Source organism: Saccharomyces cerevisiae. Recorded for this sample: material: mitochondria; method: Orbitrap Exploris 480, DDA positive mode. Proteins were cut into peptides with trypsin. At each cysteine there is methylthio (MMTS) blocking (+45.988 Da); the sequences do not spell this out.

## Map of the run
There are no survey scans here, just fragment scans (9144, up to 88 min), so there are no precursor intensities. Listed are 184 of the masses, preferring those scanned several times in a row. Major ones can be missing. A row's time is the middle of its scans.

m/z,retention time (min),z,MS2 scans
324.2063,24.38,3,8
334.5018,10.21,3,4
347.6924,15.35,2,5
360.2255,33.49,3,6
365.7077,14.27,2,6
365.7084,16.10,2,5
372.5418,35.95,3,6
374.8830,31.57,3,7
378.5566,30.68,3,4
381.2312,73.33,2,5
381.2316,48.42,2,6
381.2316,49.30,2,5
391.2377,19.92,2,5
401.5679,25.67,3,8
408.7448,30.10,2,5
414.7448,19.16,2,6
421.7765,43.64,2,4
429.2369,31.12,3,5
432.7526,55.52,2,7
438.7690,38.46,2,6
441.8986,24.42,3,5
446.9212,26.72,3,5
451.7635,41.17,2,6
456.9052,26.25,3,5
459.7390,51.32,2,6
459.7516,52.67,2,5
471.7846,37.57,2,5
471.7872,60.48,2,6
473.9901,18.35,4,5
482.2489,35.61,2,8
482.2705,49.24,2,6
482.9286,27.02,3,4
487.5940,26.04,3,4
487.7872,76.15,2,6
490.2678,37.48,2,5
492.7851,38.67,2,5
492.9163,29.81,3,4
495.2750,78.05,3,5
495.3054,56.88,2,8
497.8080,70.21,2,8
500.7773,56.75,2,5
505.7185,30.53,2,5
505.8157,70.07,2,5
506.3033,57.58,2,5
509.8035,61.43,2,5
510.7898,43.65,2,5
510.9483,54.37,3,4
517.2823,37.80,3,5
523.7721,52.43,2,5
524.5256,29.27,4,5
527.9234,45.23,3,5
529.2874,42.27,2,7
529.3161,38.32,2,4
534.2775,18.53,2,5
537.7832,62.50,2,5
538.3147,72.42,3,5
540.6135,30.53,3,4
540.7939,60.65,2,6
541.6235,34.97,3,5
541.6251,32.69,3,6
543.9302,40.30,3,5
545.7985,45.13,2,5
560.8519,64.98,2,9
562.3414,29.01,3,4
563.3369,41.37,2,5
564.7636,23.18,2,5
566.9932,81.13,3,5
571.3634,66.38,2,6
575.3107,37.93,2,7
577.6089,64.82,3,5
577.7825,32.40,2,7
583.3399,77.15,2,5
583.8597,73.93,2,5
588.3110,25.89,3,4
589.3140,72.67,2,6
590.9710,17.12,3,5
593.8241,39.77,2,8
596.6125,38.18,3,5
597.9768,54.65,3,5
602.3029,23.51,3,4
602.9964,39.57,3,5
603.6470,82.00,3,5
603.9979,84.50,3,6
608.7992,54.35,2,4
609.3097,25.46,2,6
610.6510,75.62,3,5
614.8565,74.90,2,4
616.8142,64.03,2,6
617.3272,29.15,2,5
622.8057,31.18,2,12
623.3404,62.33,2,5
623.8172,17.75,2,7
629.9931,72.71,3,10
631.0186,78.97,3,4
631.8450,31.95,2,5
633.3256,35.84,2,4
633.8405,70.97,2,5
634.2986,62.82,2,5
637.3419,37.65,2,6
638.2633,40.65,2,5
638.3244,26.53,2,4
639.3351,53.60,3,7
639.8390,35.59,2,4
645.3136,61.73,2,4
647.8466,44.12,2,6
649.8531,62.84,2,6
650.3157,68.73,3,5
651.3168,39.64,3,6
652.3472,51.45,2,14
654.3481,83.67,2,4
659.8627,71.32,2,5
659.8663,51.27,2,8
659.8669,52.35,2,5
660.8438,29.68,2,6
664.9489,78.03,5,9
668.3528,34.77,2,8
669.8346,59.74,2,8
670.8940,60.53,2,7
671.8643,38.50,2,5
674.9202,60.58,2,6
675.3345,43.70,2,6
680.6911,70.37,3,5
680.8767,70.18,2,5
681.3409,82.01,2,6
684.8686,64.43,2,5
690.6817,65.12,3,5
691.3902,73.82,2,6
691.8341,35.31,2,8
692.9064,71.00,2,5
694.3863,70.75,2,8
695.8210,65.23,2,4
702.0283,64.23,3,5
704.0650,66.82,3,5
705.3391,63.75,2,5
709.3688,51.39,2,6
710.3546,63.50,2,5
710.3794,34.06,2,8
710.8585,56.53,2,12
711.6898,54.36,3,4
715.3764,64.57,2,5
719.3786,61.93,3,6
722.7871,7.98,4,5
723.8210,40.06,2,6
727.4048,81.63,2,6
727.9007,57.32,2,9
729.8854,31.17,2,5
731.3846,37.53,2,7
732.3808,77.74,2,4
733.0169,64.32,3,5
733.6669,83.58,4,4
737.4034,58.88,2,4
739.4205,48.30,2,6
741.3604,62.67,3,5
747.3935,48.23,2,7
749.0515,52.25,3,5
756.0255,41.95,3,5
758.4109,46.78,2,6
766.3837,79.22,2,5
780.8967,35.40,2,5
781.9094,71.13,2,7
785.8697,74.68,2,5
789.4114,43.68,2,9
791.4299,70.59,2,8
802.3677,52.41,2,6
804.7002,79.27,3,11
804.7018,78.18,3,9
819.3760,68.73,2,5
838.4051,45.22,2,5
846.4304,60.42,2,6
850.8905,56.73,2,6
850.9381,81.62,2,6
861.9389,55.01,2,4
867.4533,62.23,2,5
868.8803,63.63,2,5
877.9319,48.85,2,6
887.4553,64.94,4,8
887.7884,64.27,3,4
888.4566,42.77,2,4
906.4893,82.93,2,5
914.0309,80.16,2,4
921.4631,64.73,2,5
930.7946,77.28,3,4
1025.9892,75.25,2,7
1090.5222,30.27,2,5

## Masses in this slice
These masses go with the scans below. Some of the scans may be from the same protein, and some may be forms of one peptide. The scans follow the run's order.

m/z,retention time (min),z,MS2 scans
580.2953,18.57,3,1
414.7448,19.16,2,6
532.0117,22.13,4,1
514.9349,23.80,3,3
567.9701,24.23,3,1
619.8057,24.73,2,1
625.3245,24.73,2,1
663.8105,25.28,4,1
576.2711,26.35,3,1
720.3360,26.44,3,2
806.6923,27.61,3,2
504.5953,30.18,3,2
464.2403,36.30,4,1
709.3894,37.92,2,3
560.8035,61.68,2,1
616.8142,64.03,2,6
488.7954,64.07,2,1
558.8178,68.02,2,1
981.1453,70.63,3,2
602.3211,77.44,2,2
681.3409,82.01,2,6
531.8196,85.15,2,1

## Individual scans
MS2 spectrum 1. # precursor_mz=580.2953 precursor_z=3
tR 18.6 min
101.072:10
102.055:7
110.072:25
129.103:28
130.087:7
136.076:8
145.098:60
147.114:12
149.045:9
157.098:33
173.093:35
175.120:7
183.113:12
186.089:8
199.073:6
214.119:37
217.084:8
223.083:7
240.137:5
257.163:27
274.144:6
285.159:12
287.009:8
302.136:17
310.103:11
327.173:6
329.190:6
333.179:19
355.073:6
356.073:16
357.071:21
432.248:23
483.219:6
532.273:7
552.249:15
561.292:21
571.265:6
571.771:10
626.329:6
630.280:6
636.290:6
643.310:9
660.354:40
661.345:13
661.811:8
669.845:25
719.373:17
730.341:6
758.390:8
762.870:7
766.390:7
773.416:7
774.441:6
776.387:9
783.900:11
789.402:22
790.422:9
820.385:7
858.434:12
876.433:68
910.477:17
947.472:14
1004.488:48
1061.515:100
Sequence: TAEVSNNLHLQQEQK [99%]
Protein: IMPACT family member YDL177C (YDL177C, Q12257)
Annotation:
* 101.072 = imm(Q)
* 102.055 = imm(E)
* 110.072 = imm(H)
* 129.103 = y1-H2O
* 130.087 = y1-NH3
* 145.098 = a2
* 147.114 = y1
* 173.093 = b2
* 257.163 = y2-H2O
* 274.144 = a3
* 302.136 = b3
* 532.273 = y4
* 626.329 = y10^2+
* 643.310 = y5-NH3
* 669.845 = y11^2+
* 719.373 = y12^2+
* 773.416 = y6
* 783.900 = y13^2+
* 910.477 = y7

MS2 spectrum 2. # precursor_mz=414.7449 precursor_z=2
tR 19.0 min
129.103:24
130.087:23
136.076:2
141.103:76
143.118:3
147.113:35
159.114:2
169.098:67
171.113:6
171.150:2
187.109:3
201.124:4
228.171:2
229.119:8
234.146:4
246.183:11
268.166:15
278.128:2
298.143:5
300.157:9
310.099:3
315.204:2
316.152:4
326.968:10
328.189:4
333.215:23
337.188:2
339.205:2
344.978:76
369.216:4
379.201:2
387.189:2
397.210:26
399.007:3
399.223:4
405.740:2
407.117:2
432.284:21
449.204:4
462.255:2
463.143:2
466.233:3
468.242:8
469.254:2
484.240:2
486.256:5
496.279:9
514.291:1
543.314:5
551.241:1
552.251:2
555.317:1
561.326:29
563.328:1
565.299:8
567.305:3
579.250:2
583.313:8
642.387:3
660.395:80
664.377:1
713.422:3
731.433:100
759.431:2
Sequence: PAVEVSVK [90%] or VESAPVVK [5%]
Protein: Endoplasmic reticulum chaperone BiP (KAR2, P16474)
Annotation for the leading candidate:
* 129.103 = y1-H2O
* 130.087 = y1-NH3
* 141.103 = a2
* 143.118 = internal-AV-CO
* 147.113 = y1
* 159.114 = internal-VS-CO
* 169.098 = b2
* 171.113 = internal-AV
* 187.109 = internal-VS
* 201.124 = internal-VE-CO
* 228.171 = y2-H2O
* 229.119 = internal-VE
* 246.183 = y2
* 268.166 = b3
* 298.143 = internal-EVS-H2O
* 300.157 = internal-AVE
* 315.204 = y3-H2O
* 316.152 = internal-EVS
* 328.189 = internal-VEV
* 333.215 = y3
* 369.216 = a4
* 379.201 = b4-H2O
* 397.210 = b4
* 399.223 = internal-AVEV
* 405.740 = prec-H2O^2+
* 432.284 = y4
* 496.279 = b5
* 543.314 = y5-H2O
* 555.317 = a6
* 561.326 = y5
* 565.299 = b6-H2O
* 583.313 = b6
* 642.387 = y6-H2O
* 660.395 = y6
* 713.422 = y7-H2O
* 731.433 = y7

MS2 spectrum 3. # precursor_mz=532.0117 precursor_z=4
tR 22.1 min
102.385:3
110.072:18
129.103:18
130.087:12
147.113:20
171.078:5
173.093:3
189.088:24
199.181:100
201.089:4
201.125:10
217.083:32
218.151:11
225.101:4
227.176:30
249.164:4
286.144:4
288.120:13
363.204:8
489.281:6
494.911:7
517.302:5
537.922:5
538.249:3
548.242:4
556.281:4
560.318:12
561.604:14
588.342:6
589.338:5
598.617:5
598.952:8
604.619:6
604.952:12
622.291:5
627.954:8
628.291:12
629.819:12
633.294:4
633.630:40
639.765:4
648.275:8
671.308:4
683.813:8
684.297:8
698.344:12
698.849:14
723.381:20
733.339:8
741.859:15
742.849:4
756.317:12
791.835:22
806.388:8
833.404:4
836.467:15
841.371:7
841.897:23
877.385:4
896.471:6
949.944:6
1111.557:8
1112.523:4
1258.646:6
Sequence: LISEAESHFSQGNHAEAVAK [99%]
Protein: [PIN+] prion protein RNQ1 (RNQ1, P25367)
Annotation:
* 110.072 = imm(H)
* 129.103 = y1-H2O
* 130.087 = y1-NH3
* 147.113 = y1
* 173.093 = internal-EA-CO
* 189.088 = internal-SE-CO
* 199.181 = a2
* 201.089 = internal-EA
* 201.125 = y2-NH3
* 217.083 = internal-SE
* 218.151 = y2
* 225.101 = internal-SH
* 227.176 = b2
* 288.120 = internal-SEA
* 363.204 = y7^2+
* 494.911 = y14^3+
* 517.302 = y5
* 537.922 = y15^3+
* 556.281 = y11^2+
* 561.604 = y16^3+
* 588.342 = y6
* 604.619 = y17^3+
* 604.952 = y17^3+ M+1
* 629.819 = y12^2+
* 633.630 = y18^3+
* 698.344 = y13^2+
* 698.849 = y13^2+ M+1
* 733.339 = y14-NH3^2+
* 741.859 = y14^2+
* 806.388 = y15^2+
* 833.404 = y16-NH3^2+
* 841.897 = y16^2+
* 896.471 = y9
* 949.944 = y18^2+
* 1111.557 = y11
* 1258.646 = y12

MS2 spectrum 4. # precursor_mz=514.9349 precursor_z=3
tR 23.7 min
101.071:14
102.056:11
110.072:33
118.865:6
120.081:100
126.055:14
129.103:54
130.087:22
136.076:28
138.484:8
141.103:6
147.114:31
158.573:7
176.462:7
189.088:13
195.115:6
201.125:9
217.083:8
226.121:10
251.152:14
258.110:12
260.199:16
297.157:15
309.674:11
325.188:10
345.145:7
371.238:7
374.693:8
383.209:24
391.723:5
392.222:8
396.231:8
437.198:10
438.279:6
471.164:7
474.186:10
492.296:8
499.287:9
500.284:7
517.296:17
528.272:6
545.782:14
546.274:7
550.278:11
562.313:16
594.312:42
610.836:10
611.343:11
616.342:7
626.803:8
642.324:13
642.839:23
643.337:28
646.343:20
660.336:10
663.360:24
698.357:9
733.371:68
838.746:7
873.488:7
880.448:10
Sequence: ILHQNGFSEQEIK [99%]
Protein: Guanine nucleotide-binding protein alpha-2 subunit (GPA2, P10823)
Annotation:
* 101.071 = imm(Q)
* 102.056 = imm(E)
* 110.072 = imm(H)
* 120.081 = imm(F)
* 129.103 = y1-H2O
* 130.087 = y1-NH3
* 147.114 = y1
* 260.199 = y2
* 345.145 = internal-SEQ
* 474.186 = internal-SEQE
* 492.296 = b4
* 499.287 = y4-H2O
* 517.296 = y4
* 646.343 = y5
* 663.360 = b6
* 733.371 = y6
* 880.448 = y7

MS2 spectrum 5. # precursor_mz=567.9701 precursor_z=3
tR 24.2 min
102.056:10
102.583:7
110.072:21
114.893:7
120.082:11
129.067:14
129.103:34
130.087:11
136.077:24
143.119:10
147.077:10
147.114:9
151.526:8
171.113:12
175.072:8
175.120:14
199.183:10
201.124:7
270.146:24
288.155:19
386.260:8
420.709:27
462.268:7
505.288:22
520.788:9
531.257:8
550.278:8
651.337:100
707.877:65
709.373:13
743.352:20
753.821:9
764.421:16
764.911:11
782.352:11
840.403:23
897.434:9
Sequence: unknown

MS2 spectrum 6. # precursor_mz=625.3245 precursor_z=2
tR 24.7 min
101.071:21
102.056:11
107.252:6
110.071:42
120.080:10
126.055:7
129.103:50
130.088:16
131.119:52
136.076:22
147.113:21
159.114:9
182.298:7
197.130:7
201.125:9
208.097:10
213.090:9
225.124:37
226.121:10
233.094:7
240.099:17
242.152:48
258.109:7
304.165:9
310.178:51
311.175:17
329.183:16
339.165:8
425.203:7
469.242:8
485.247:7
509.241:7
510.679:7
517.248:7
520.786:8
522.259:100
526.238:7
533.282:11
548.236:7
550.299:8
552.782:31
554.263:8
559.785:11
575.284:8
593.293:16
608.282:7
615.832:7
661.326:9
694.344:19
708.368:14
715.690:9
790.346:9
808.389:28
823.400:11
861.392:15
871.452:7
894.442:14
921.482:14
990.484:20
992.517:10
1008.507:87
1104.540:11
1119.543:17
Sequence: LQSLNTAPDYK [99%]
Protein: Probable phospholipase YOR022C, mitochondrial (YOR022C, Q12204)
Annotation:
* 101.071 = imm(Q)
* 129.103 = y1-H2O
* 130.088 = y1-NH3
* 136.076 = imm(Y)
* 147.113 = y1
* 201.125 = internal-SL
* 213.090 = internal-PD
* 225.124 = b2-NH3
* 242.152 = b2
* 310.178 = y2
* 311.175 = b3-H2O
* 329.183 = b3
* 339.165 = y6-NH3^2+
* 425.203 = y3
* 522.259 = y4
* 559.785 = y10-H2O^2+
* 575.284 = y5-H2O
* 593.293 = y5
* 694.344 = y6
* 808.389 = y7
* 921.482 = y8
* 990.484 = y9-H2O
* 1008.507 = y9
* 1119.543 = y10-NH3

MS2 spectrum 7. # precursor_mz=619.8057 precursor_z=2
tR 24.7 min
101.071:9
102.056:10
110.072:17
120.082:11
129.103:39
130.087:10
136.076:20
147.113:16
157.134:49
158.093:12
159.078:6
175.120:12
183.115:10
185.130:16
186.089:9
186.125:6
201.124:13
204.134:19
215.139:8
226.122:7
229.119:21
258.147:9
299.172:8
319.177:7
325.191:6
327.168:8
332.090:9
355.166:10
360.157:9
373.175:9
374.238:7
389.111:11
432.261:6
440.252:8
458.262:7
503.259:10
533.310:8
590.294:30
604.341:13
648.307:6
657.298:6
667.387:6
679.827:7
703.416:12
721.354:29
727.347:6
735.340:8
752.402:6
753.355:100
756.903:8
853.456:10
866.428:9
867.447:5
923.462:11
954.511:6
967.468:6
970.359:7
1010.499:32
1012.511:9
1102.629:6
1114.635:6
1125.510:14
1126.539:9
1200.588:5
Sequence: LDSGIYSEAQR [99%]
Protein: Stationary phase gene 1 protein (SPG1, P50088)
Annotation:
* 101.071 = imm(Q)
* 102.056 = imm(E)
* 136.076 = imm(Y)
* 158.093 = y1-NH3
* 175.120 = y1
* 201.124 = a2
* 229.119 = b2
* 258.147 = internal-SGI
* 355.166 = b4-H2O
* 373.175 = b4
* 503.259 = y4
* 590.294 = y5
* 735.340 = y6-H2O
* 753.355 = y6
* 866.428 = y7
* 923.462 = y8
* 1010.499 = y9
* 1125.510 = y10

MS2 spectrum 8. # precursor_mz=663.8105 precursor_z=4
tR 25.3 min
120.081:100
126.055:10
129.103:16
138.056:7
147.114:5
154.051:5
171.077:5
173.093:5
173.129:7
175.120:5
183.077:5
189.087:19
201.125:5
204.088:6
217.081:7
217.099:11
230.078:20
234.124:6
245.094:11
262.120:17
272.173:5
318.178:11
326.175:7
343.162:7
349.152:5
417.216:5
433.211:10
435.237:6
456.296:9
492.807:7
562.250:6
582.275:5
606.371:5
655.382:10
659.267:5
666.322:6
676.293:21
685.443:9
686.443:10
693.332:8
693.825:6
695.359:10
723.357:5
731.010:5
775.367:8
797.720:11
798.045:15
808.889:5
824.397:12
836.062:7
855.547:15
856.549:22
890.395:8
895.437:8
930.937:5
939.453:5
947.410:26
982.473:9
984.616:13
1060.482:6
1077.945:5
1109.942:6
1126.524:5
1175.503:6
Sequence: FNSIDSHNHSKPLDIGDVNEDGNK [99%]
Protein: Calcium-transporting ATPase 2 (PMC1, P38929)
Annotation:
* 120.081 = imm(F)
* 129.103 = y1-H2O
* 147.114 = y1
* 173.129 = internal-SI-CO
* 201.125 = internal-SI
* 234.124 = a2
* 245.094 = b2-NH3
* 262.120 = b2
* 318.178 = y3
* 326.175 = internal-PLD
* 343.162 = internal-VNE
* 349.152 = b3
* 433.211 = y4
* 562.250 = y5
* 659.267 = y6-NH3
* 676.293 = y6
* 693.332 = y13^2+
* 731.010 = y20^3+
* 775.367 = y7
* 797.720 = y22^3+
* 798.045 = b22^3+
* 836.062 = b23^3+
* 890.395 = y8
* 930.937 = b17-NH3^2+
* 939.453 = b17^2+
* 947.410 = y9
* 1060.482 = y10
* 1175.503 = y11

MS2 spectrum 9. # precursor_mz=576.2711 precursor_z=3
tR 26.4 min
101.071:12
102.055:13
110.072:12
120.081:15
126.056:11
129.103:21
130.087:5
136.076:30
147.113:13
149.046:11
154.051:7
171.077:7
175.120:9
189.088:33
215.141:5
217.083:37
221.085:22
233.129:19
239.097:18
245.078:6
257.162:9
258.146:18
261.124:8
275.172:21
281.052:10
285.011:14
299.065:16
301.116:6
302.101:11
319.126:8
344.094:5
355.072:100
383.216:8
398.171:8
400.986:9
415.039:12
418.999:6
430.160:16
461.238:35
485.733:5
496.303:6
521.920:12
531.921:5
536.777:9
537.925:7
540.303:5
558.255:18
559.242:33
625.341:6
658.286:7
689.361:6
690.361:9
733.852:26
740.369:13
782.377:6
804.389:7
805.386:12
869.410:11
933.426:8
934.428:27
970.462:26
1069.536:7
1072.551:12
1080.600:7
Sequence: YPPGDQVTEDELHAR [99%]
Protein: tRNA (guanine(37)-N(1))-methyltransferase (TRM5, P38793)
Annotation:
* 101.071 = imm(Q)
* 102.055 = imm(E)
* 110.072 = imm(H)
* 136.076 = imm(Y)
* 175.120 = y1
* 233.129 = a2
* 261.124 = b2
* 301.116 = internal-GDQ
* 383.216 = y3
* 398.171 = internal-PGDQ
* 485.733 = y8^2+
* 496.303 = y4
* 521.920 = y14^3+
* 625.341 = y5
* 658.286 = b6
* 733.852 = y13^2+
* 740.369 = y6
* 782.377 = y14^2+
* 869.410 = y7
* 970.462 = y8
* 1069.536 = y9

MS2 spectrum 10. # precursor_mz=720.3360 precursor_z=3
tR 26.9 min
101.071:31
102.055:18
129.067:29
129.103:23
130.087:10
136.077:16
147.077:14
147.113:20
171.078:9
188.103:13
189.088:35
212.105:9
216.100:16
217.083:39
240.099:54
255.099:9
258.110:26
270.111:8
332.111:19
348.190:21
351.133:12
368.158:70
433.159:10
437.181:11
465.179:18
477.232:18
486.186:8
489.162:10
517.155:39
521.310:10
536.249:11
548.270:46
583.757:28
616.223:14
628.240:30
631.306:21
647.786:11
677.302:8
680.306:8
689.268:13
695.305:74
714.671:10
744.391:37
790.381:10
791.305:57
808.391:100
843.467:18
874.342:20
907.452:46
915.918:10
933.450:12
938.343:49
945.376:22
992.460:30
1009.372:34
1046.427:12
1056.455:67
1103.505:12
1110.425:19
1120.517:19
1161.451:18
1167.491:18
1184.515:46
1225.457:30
Sequence: NTINHNLNDDDEDKFNLK [90%]
Protein: Protein PAR32 (PAR32, Q12515)
Annotation:
* 102.055 = imm(E)
* 129.103 = y1-H2O
* 130.087 = y1-NH3
* 147.113 = y1
* 188.103 = a2
* 216.100 = b2
* 521.310 = y4
* 677.302 = b6-NH3
* 714.671 = prec-NH3^3+
* 790.381 = y13^2+
* 915.918 = y15^2+

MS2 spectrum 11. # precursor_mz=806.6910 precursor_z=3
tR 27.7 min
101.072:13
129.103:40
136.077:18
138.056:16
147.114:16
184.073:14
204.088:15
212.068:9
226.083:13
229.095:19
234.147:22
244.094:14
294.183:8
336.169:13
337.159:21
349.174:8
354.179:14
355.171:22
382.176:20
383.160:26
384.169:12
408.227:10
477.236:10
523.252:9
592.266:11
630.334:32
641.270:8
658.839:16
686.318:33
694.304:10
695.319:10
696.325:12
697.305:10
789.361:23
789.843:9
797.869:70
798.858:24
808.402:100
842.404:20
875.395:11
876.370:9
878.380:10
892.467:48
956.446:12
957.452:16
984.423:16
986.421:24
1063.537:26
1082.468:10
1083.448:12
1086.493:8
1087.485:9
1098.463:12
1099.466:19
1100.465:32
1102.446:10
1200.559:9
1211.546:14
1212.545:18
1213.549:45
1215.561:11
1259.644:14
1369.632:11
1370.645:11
Sequence: NNENNKPSYTGNENGVYDNFK [90%]
Protein: Calcium-transporting ATPase 2 (PMC1, P38929)
Annotation:
* 129.103 = y1-H2O
* 136.077 = imm(Y)
* 147.114 = y1
* 212.068 = b2-NH3
* 229.095 = b2
* 294.183 = y2
* 408.227 = y3
* 523.252 = y4
* 686.318 = y5
* 842.404 = y7
* 956.446 = y8
* 1086.493 = y19-H2O^2+

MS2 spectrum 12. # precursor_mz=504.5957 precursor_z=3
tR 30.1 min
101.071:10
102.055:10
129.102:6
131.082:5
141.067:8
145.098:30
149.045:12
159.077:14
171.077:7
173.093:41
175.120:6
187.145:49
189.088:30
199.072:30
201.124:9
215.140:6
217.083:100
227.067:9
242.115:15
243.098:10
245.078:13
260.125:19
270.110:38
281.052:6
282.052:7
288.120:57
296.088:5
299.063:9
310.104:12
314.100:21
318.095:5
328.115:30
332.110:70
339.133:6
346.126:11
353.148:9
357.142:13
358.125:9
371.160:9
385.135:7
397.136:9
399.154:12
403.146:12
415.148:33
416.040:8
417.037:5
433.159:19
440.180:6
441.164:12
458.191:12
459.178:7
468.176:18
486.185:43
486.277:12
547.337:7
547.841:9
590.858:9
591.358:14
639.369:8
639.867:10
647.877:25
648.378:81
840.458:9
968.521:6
Sequence: LDSDIQDQSIHLK [60%] or something else [40%]
Protein: Exocyst complex component SEC5 (SEC5, P89102), if the peptide is right
Annotation:
* 101.071 = imm(Q)
* 129.102 = y1-H2O
* 201.124 = a2
* 840.458 = y7
* 968.521 = y8

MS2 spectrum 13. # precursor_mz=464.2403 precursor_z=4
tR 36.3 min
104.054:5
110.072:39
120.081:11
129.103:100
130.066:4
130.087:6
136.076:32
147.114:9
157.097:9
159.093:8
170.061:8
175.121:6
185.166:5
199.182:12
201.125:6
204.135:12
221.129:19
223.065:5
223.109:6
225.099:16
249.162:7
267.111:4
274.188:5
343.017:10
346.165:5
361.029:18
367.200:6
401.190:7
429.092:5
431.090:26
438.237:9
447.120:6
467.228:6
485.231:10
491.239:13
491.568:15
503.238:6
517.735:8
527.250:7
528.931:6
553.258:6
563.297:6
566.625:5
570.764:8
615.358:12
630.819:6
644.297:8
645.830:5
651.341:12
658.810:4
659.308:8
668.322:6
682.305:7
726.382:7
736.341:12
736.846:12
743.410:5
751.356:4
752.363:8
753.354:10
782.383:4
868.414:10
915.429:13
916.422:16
Sequence: GVLLHESIHSVEDAYGK [99%]
Protein: tRNA (guanine(37)-N(1))-methyltransferase (TRM5, P38793)
Annotation:
* 110.072 = imm(H)
* 129.103 = a2
* 130.087 = y1-NH3
* 136.076 = imm(Y)
* 147.114 = y1
* 157.097 = b2
* 201.125 = internal-SI
* 204.135 = y2
* 225.099 = internal-HS
* 267.111 = internal-HE
* 367.200 = y3
* 438.237 = y4
* 467.228 = internal-LHES
* 491.239 = y13^3+
* 491.568 = y13^3+ M+1
* 503.238 = y9^2+
* 528.931 = y14^3+
* 553.258 = y5
* 566.625 = y15^3+
* 651.341 = b12^2+
* 658.810 = y12-H2O^2+
* 659.308 = y12-NH3^2+
* 682.305 = y6
* 736.341 = y13^2+
* 736.846 = y13^2+ M+1
* 868.414 = y8

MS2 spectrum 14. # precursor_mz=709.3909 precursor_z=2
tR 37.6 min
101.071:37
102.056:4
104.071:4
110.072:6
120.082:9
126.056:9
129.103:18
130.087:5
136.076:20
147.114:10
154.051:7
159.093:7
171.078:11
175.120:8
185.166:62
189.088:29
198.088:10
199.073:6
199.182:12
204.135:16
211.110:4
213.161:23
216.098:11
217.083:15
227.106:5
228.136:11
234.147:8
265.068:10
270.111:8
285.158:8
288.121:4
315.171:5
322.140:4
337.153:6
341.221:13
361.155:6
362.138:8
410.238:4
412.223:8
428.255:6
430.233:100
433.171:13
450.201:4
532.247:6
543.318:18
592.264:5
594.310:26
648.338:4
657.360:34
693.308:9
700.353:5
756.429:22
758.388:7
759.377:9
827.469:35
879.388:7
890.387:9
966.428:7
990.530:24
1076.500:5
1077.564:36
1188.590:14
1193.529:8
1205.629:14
Sequence: IVQSYAVNLPEGK [99%]
Protein: Homoaconitase, mitochondrial (LYS4, P49367)
Annotation:
* 101.071 = imm(Q)
* 102.056 = imm(E)
* 129.103 = y1-H2O
* 130.087 = y1-NH3
* 136.076 = imm(Y)
* 147.114 = y1
* 185.166 = a2
* 198.088 = internal-QS-H2O
* 204.135 = y2
* 213.161 = b2
* 216.098 = internal-QS
* 227.106 = internal-PE
* 228.136 = internal-VQ
* 285.158 = internal-AVN
* 315.171 = y3-H2O
* 322.140 = internal-SYA
* 341.221 = b3
* 410.238 = b4-H2O
* 412.223 = y4-H2O
* 428.255 = b4
* 430.233 = y4
* 450.201 = internal-QSYA
* 543.318 = y5
* 594.310 = y11-H2O^2+
* 657.360 = y6
* 756.429 = y7
* 827.469 = y8
* 990.530 = y9
* 1077.564 = y10
* 1188.590 = y11-NH3
* 1205.629 = y11

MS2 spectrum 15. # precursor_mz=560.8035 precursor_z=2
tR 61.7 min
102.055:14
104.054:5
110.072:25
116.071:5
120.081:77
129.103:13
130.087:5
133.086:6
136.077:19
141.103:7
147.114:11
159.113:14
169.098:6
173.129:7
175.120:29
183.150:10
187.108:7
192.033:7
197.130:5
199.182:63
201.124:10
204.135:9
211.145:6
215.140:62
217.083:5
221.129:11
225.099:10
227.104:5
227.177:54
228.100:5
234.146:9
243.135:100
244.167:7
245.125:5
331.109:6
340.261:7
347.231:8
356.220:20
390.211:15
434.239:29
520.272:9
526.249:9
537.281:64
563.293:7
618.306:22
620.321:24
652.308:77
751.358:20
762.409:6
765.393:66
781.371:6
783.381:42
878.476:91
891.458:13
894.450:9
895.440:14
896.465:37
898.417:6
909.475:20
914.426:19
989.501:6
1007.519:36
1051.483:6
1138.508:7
Sequence: IELLDFGASR [90%] or LELDEAKFR [5%]
Protein: Atypical kinase COQ8, mitochondrial (COQ8, P27697)
Annotation for the leading candidate:
* 102.055 = imm(E)
* 120.081 = imm(F)
* 175.120 = y1
* 199.182 = internal-LL-CO
* 215.140 = a2
* 227.177 = internal-LL
* 243.135 = b2
* 245.125 = y2-NH3
* 356.220 = b3
* 390.211 = y4
* 537.281 = y5
* 652.308 = y6
* 765.393 = y7
* 878.476 = y8
* 989.501 = y9-H2O
* 1007.519 = y9

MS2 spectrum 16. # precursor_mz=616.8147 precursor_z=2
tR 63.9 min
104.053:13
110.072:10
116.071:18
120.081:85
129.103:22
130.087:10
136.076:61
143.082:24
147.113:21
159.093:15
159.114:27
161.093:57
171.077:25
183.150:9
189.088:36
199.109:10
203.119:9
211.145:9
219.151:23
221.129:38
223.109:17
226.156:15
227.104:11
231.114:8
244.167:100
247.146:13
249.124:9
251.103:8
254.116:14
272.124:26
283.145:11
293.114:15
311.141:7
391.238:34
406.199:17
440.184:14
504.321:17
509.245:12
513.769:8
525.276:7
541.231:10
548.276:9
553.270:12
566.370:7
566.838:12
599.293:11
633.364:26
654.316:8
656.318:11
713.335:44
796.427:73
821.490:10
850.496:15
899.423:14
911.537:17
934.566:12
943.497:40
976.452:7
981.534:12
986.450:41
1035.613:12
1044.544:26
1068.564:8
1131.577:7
Sequence: TSTFYELFPK [99%]
Protein: J-type co-chaperone JAC1, mitochondrial (JAC1, P53193)
Annotation:
* 120.081 = imm(F)
* 129.103 = y1-H2O
* 130.087 = y1-NH3
* 136.076 = imm(Y)
* 147.113 = y1
* 161.093 = a2
* 171.077 = b2-H2O
* 189.088 = b2
* 221.129 = internal-TF-CO
* 226.156 = y2-H2O
* 231.114 = internal-TF-H2O
* 244.167 = y2
* 249.124 = internal-TF
* 272.124 = b3-H2O
* 283.145 = internal-FY-CO
* 293.114 = internal-YE
* 311.141 = internal-FY
* 391.238 = y3
* 406.199 = internal-YEL
* 440.184 = internal-FYE
* 504.321 = y4
* 513.769 = y8-H2O^2+
* 541.231 = internal-TFYE
* 553.270 = internal-FYEL
* 633.364 = y5
* 796.427 = y6
* 943.497 = y7
* 1044.544 = y8
* 1131.577 = y9

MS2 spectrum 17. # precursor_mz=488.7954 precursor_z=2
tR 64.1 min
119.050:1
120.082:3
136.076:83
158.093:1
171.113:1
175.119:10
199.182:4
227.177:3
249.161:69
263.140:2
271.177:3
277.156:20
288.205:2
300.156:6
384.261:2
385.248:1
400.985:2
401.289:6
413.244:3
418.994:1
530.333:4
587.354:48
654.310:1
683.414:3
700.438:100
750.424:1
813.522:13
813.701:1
Sequence: YLLGEILR [99%]
Protein: [Pyruvate dehydrogenase (acetyl-transferring)] kinase 2, mitochondrial (PKP2, P53170)
Annotation:
* 136.076 = imm(Y)
* 158.093 = y1-NH3
* 171.113 = internal-LG
* 175.119 = y1
* 199.182 = internal-LL-CO
* 227.177 = internal-LL
* 249.161 = a2
* 271.177 = y2-NH3
* 277.156 = b2
* 288.205 = y2
* 300.156 = internal-LGE
* 384.261 = y3-NH3
* 401.289 = y3
* 413.244 = internal-LLGE
* 530.333 = y4
* 587.354 = y5
* 683.414 = y6-NH3
* 700.438 = y6
* 813.522 = y7

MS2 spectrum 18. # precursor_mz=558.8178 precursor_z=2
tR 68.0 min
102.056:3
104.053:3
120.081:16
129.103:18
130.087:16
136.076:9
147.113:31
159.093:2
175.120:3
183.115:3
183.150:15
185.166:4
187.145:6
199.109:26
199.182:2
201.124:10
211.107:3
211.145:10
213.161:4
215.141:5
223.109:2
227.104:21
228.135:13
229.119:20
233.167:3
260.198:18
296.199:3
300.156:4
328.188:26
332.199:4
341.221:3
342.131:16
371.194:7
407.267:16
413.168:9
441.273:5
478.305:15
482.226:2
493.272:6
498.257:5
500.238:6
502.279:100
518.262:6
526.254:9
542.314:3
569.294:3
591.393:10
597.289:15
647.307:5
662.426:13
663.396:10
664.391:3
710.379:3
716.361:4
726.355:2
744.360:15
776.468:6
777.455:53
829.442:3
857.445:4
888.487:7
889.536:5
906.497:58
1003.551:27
Sequence: LPEDALAFLK [99%]
Protein: tRNA (guanine(37)-N(1))-methyltransferase (TRM5, P38793)
Annotation:
* 102.056 = imm(E)
* 120.081 = imm(F)
* 129.103 = y1-H2O
* 130.087 = y1-NH3
* 147.113 = y1
* 183.150 = a2
* 199.109 = internal-PE-CO
* 211.145 = b2
* 227.104 = internal-PE
* 260.198 = y2
* 296.199 = y5^2+
* 300.156 = internal-DAL
* 332.199 = internal-LAF
* 342.131 = internal-PED
* 371.194 = internal-DALA
* 407.267 = y3
* 413.168 = internal-PEDA
* 478.305 = y4
* 493.272 = y9-H2O^2+
* 498.257 = a5
* 502.279 = y9^2+
* 526.254 = b5
* 591.393 = y5
* 597.289 = internal-PEDALA
* 662.426 = y6
* 710.379 = b7
* 777.455 = y7
* 857.445 = b8
* 888.487 = y8-H2O
* 906.497 = y8
* 1003.551 = y9

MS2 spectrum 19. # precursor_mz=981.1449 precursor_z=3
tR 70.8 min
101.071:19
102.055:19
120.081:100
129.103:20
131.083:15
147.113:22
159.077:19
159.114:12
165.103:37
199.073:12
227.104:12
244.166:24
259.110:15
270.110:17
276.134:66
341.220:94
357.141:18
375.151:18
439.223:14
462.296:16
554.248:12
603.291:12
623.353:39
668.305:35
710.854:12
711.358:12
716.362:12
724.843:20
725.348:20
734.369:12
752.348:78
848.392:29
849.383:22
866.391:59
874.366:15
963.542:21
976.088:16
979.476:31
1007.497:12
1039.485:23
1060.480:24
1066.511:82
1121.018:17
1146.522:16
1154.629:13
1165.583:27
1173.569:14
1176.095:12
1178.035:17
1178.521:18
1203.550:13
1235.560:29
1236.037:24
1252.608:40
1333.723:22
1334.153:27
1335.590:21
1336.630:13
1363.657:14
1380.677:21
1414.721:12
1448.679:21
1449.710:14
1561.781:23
Sequence: FQAEDTRPQFDLLQSVSINPTDYEK [99%]
Protein: Meiotic sister-chromatid recombination protein 6, mitochondrial (MSC6, Q08818)
Annotation:
* 101.071 = imm(Q)
* 102.055 = imm(E)
* 120.081 = imm(F)
* 129.103 = y1-H2O
* 147.113 = y1
* 259.110 = b2-NH3
* 276.134 = b2
* 439.223 = y3
* 554.248 = y4
* 668.305 = b11^2+
* 724.843 = b12^2+
* 725.348 = b12^2+ M+1
* 752.348 = y6
* 848.392 = b7
* 866.391 = y7
* 979.476 = y8
* 1066.511 = y9
* 1165.583 = y10
* 1176.095 = y20^2+
* 1203.550 = b10-NH3
* 1235.560 = y11-NH3
* 1252.608 = y11
* 1335.590 = b11
* 1363.657 = y12-NH3
* 1380.677 = y12
* 1448.679 = b12
* 1561.781 = b13

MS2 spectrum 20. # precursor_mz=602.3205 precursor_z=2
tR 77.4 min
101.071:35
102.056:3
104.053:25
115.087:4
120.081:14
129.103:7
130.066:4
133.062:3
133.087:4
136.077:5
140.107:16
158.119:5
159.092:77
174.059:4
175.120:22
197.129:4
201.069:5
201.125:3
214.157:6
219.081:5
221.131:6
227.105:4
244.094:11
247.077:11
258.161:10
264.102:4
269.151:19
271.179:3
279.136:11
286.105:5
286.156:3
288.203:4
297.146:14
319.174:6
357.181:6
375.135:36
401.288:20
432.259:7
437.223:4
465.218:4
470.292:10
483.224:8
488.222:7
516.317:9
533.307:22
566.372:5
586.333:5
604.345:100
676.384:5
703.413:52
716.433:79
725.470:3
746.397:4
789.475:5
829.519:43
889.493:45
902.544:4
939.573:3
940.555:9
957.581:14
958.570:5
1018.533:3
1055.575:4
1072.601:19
Sequence: MDQLLSDLLR [90%]
Protein: [Pyruvate dehydrogenase (acetyl-transferring)] kinase 2, mitochondrial (PKP2, P53170)
Annotation:
* 101.071 = imm(Q)
* 104.053 = imm(M)
* 175.120 = y1
* 219.081 = a2
* 247.077 = b2
* 271.179 = y2-NH3
* 288.203 = y2
* 357.181 = internal-DQL
* 375.135 = b3
* 401.288 = y3
* 470.292 = y8-H2O^2+
* 488.222 = b4
* 516.317 = y4
* 716.433 = y6
* 829.519 = y7
* 939.573 = y8-H2O
* 940.555 = y8-NH3
* 957.581 = y8
* 1055.575 = y9-NH3
* 1072.601 = y9

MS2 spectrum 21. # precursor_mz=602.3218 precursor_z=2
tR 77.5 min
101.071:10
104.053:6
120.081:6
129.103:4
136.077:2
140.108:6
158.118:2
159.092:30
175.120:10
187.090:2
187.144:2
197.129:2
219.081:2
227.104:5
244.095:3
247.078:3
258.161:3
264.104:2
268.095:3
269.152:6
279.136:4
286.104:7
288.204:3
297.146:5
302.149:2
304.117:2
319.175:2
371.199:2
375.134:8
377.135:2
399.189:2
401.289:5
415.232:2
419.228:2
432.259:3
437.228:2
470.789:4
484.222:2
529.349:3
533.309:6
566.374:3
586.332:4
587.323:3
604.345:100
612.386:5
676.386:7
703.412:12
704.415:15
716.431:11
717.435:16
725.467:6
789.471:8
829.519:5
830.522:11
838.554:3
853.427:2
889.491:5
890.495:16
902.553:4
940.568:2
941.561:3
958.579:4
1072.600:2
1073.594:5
Same precursor as scan 20 and at about the same time. Recurring here: scan 20's b2, b3, y1, y2, y3, y6, y7 and y9.
Sequence: MDQLLSDLLR [90%]
Protein: [Pyruvate dehydrogenase (acetyl-transferring)] kinase 2, mitochondrial (PKP2, P53170)
Annotation:
* 101.071 = imm(Q)
* 104.053 = imm(M)
* 175.120 = y1
* 219.081 = a2
* 247.078 = b2
* 288.204 = y2
* 375.134 = b3
* 401.289 = y3
* 716.431 = y6
* 829.519 = y7
* 1072.600 = y9

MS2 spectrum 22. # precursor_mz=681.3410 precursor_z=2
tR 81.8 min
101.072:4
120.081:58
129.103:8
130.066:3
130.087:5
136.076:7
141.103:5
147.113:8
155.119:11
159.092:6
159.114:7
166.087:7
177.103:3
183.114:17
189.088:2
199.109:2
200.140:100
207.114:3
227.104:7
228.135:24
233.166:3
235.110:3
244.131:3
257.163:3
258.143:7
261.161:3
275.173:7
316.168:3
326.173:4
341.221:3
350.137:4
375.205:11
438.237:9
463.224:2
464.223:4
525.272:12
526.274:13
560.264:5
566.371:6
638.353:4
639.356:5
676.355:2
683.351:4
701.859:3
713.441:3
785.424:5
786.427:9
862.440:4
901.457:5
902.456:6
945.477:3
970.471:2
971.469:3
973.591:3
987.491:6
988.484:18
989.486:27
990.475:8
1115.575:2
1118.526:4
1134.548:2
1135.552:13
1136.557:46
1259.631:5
Sequence: NLFSDFLSYQK [99%]
Protein: Meiotic sister-chromatid recombination protein 6, mitochondrial (MSC6, Q08818)
Annotation:
* 101.072 = imm(Q)
* 120.081 = imm(F)
* 129.103 = y1-H2O
* 130.087 = y1-NH3
* 136.076 = imm(Y)
* 147.113 = y1
* 200.140 = a2
* 207.114 = internal-FS-CO
* 228.135 = b2
* 233.166 = internal-LF-CO
* 235.110 = internal-FS
* 257.163 = y2-H2O
* 258.143 = y2-NH3
* 261.161 = internal-LF
* 275.173 = y2
* 350.137 = internal-FSD
* 375.205 = b3
* 438.237 = y3
* 463.224 = internal-LFSD
* 525.272 = y4
* 638.353 = y5
* 785.424 = y6
* 987.491 = y8
* 1134.548 = y9

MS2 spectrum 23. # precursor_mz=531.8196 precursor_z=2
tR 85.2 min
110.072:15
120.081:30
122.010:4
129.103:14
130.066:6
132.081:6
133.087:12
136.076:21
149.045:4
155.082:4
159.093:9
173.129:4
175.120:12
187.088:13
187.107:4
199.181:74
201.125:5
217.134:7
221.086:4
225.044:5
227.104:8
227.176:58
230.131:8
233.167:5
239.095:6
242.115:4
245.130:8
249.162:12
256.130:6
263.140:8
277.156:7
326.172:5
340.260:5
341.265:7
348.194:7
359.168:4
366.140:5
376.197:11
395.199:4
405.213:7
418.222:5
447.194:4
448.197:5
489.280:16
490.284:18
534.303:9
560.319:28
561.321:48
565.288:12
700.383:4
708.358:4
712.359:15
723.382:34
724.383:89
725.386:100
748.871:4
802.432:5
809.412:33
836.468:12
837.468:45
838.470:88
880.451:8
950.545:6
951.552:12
Sequence: no confident match

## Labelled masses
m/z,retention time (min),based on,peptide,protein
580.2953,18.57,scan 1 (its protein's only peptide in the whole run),TAEVSNNLHLQQEQK,YDL177C (rests on one peptide)
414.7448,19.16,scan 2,PAVEVSVK,KAR2
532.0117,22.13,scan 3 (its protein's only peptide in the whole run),LISEAESHFSQGNHAEAVAK,RNQ1 (rests on one peptide)
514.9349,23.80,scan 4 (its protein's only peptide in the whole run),ILHQNGFSEQEIK,GPA2 (rests on one peptide)
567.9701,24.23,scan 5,unknown,-
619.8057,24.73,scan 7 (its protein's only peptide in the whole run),LDSGIYSEAQR,SPG1 (rests on one peptide)
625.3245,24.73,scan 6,LQSLNTAPDYK,YOR022C
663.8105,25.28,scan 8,FNSIDSHNHSKPLDIGDVNEDGNK,PMC1
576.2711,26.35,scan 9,YPPGDQVTEDELHAR,TRM5
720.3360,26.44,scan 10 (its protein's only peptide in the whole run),NTINHNLNDDDEDKFNLK,PAR32 (rests on one peptide)
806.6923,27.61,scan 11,NNENNKPSYTGNENGVYDNFK,PMC1
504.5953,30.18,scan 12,LDSDIQDQSIHLK (uncertain),"SEC5, if the peptide is right"
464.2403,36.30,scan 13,GVLLHESIHSVEDAYGK,TRM5
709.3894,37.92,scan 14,IVQSYAVNLPEGK,LYS4
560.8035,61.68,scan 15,IELLDFGASR,COQ8
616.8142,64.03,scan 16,TSTFYELFPK,JAC1
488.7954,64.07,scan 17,YLLGEILR,PKP2
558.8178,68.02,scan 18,LPEDALAFLK,TRM5
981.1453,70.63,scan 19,FQAEDTRPQFDLLQSVSINPTDYEK,MSC6
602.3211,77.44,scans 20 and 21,MDQLLSDLLR,PKP2
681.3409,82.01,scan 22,NLFSDFLSYQK,MSC6
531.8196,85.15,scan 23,unknown,-

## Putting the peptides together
- Scans 8 and 11: 2 peptides of Calcium-transporting ATPase 2 (PMC1, P38929). These scans cover residues 13-33 and 264-287 of its 1173 residues.
- Scans 9, 13 and 18: 3 peptides of tRNA (guanine(37)-N(1))-methyltransferase (TRM5, P38793). These scans cover residues 112-138 and 439-453 of its 499 residues.
- Scans 17, 20 and 21: 2 peptides of [Pyruvate dehydrogenase (acetyl-transferring)] kinase 2, mitochondrial (PKP2, P53170). These scans cover residues 201-210 and 296-303 of its 491 residues.
- Scans 19 and 22: 2 peptides of Meiotic sister-chromatid recombination protein 6, mitochondrial (MSC6, Q08818). These scans cover residues 490-514 and 568-578 of its 692 residues.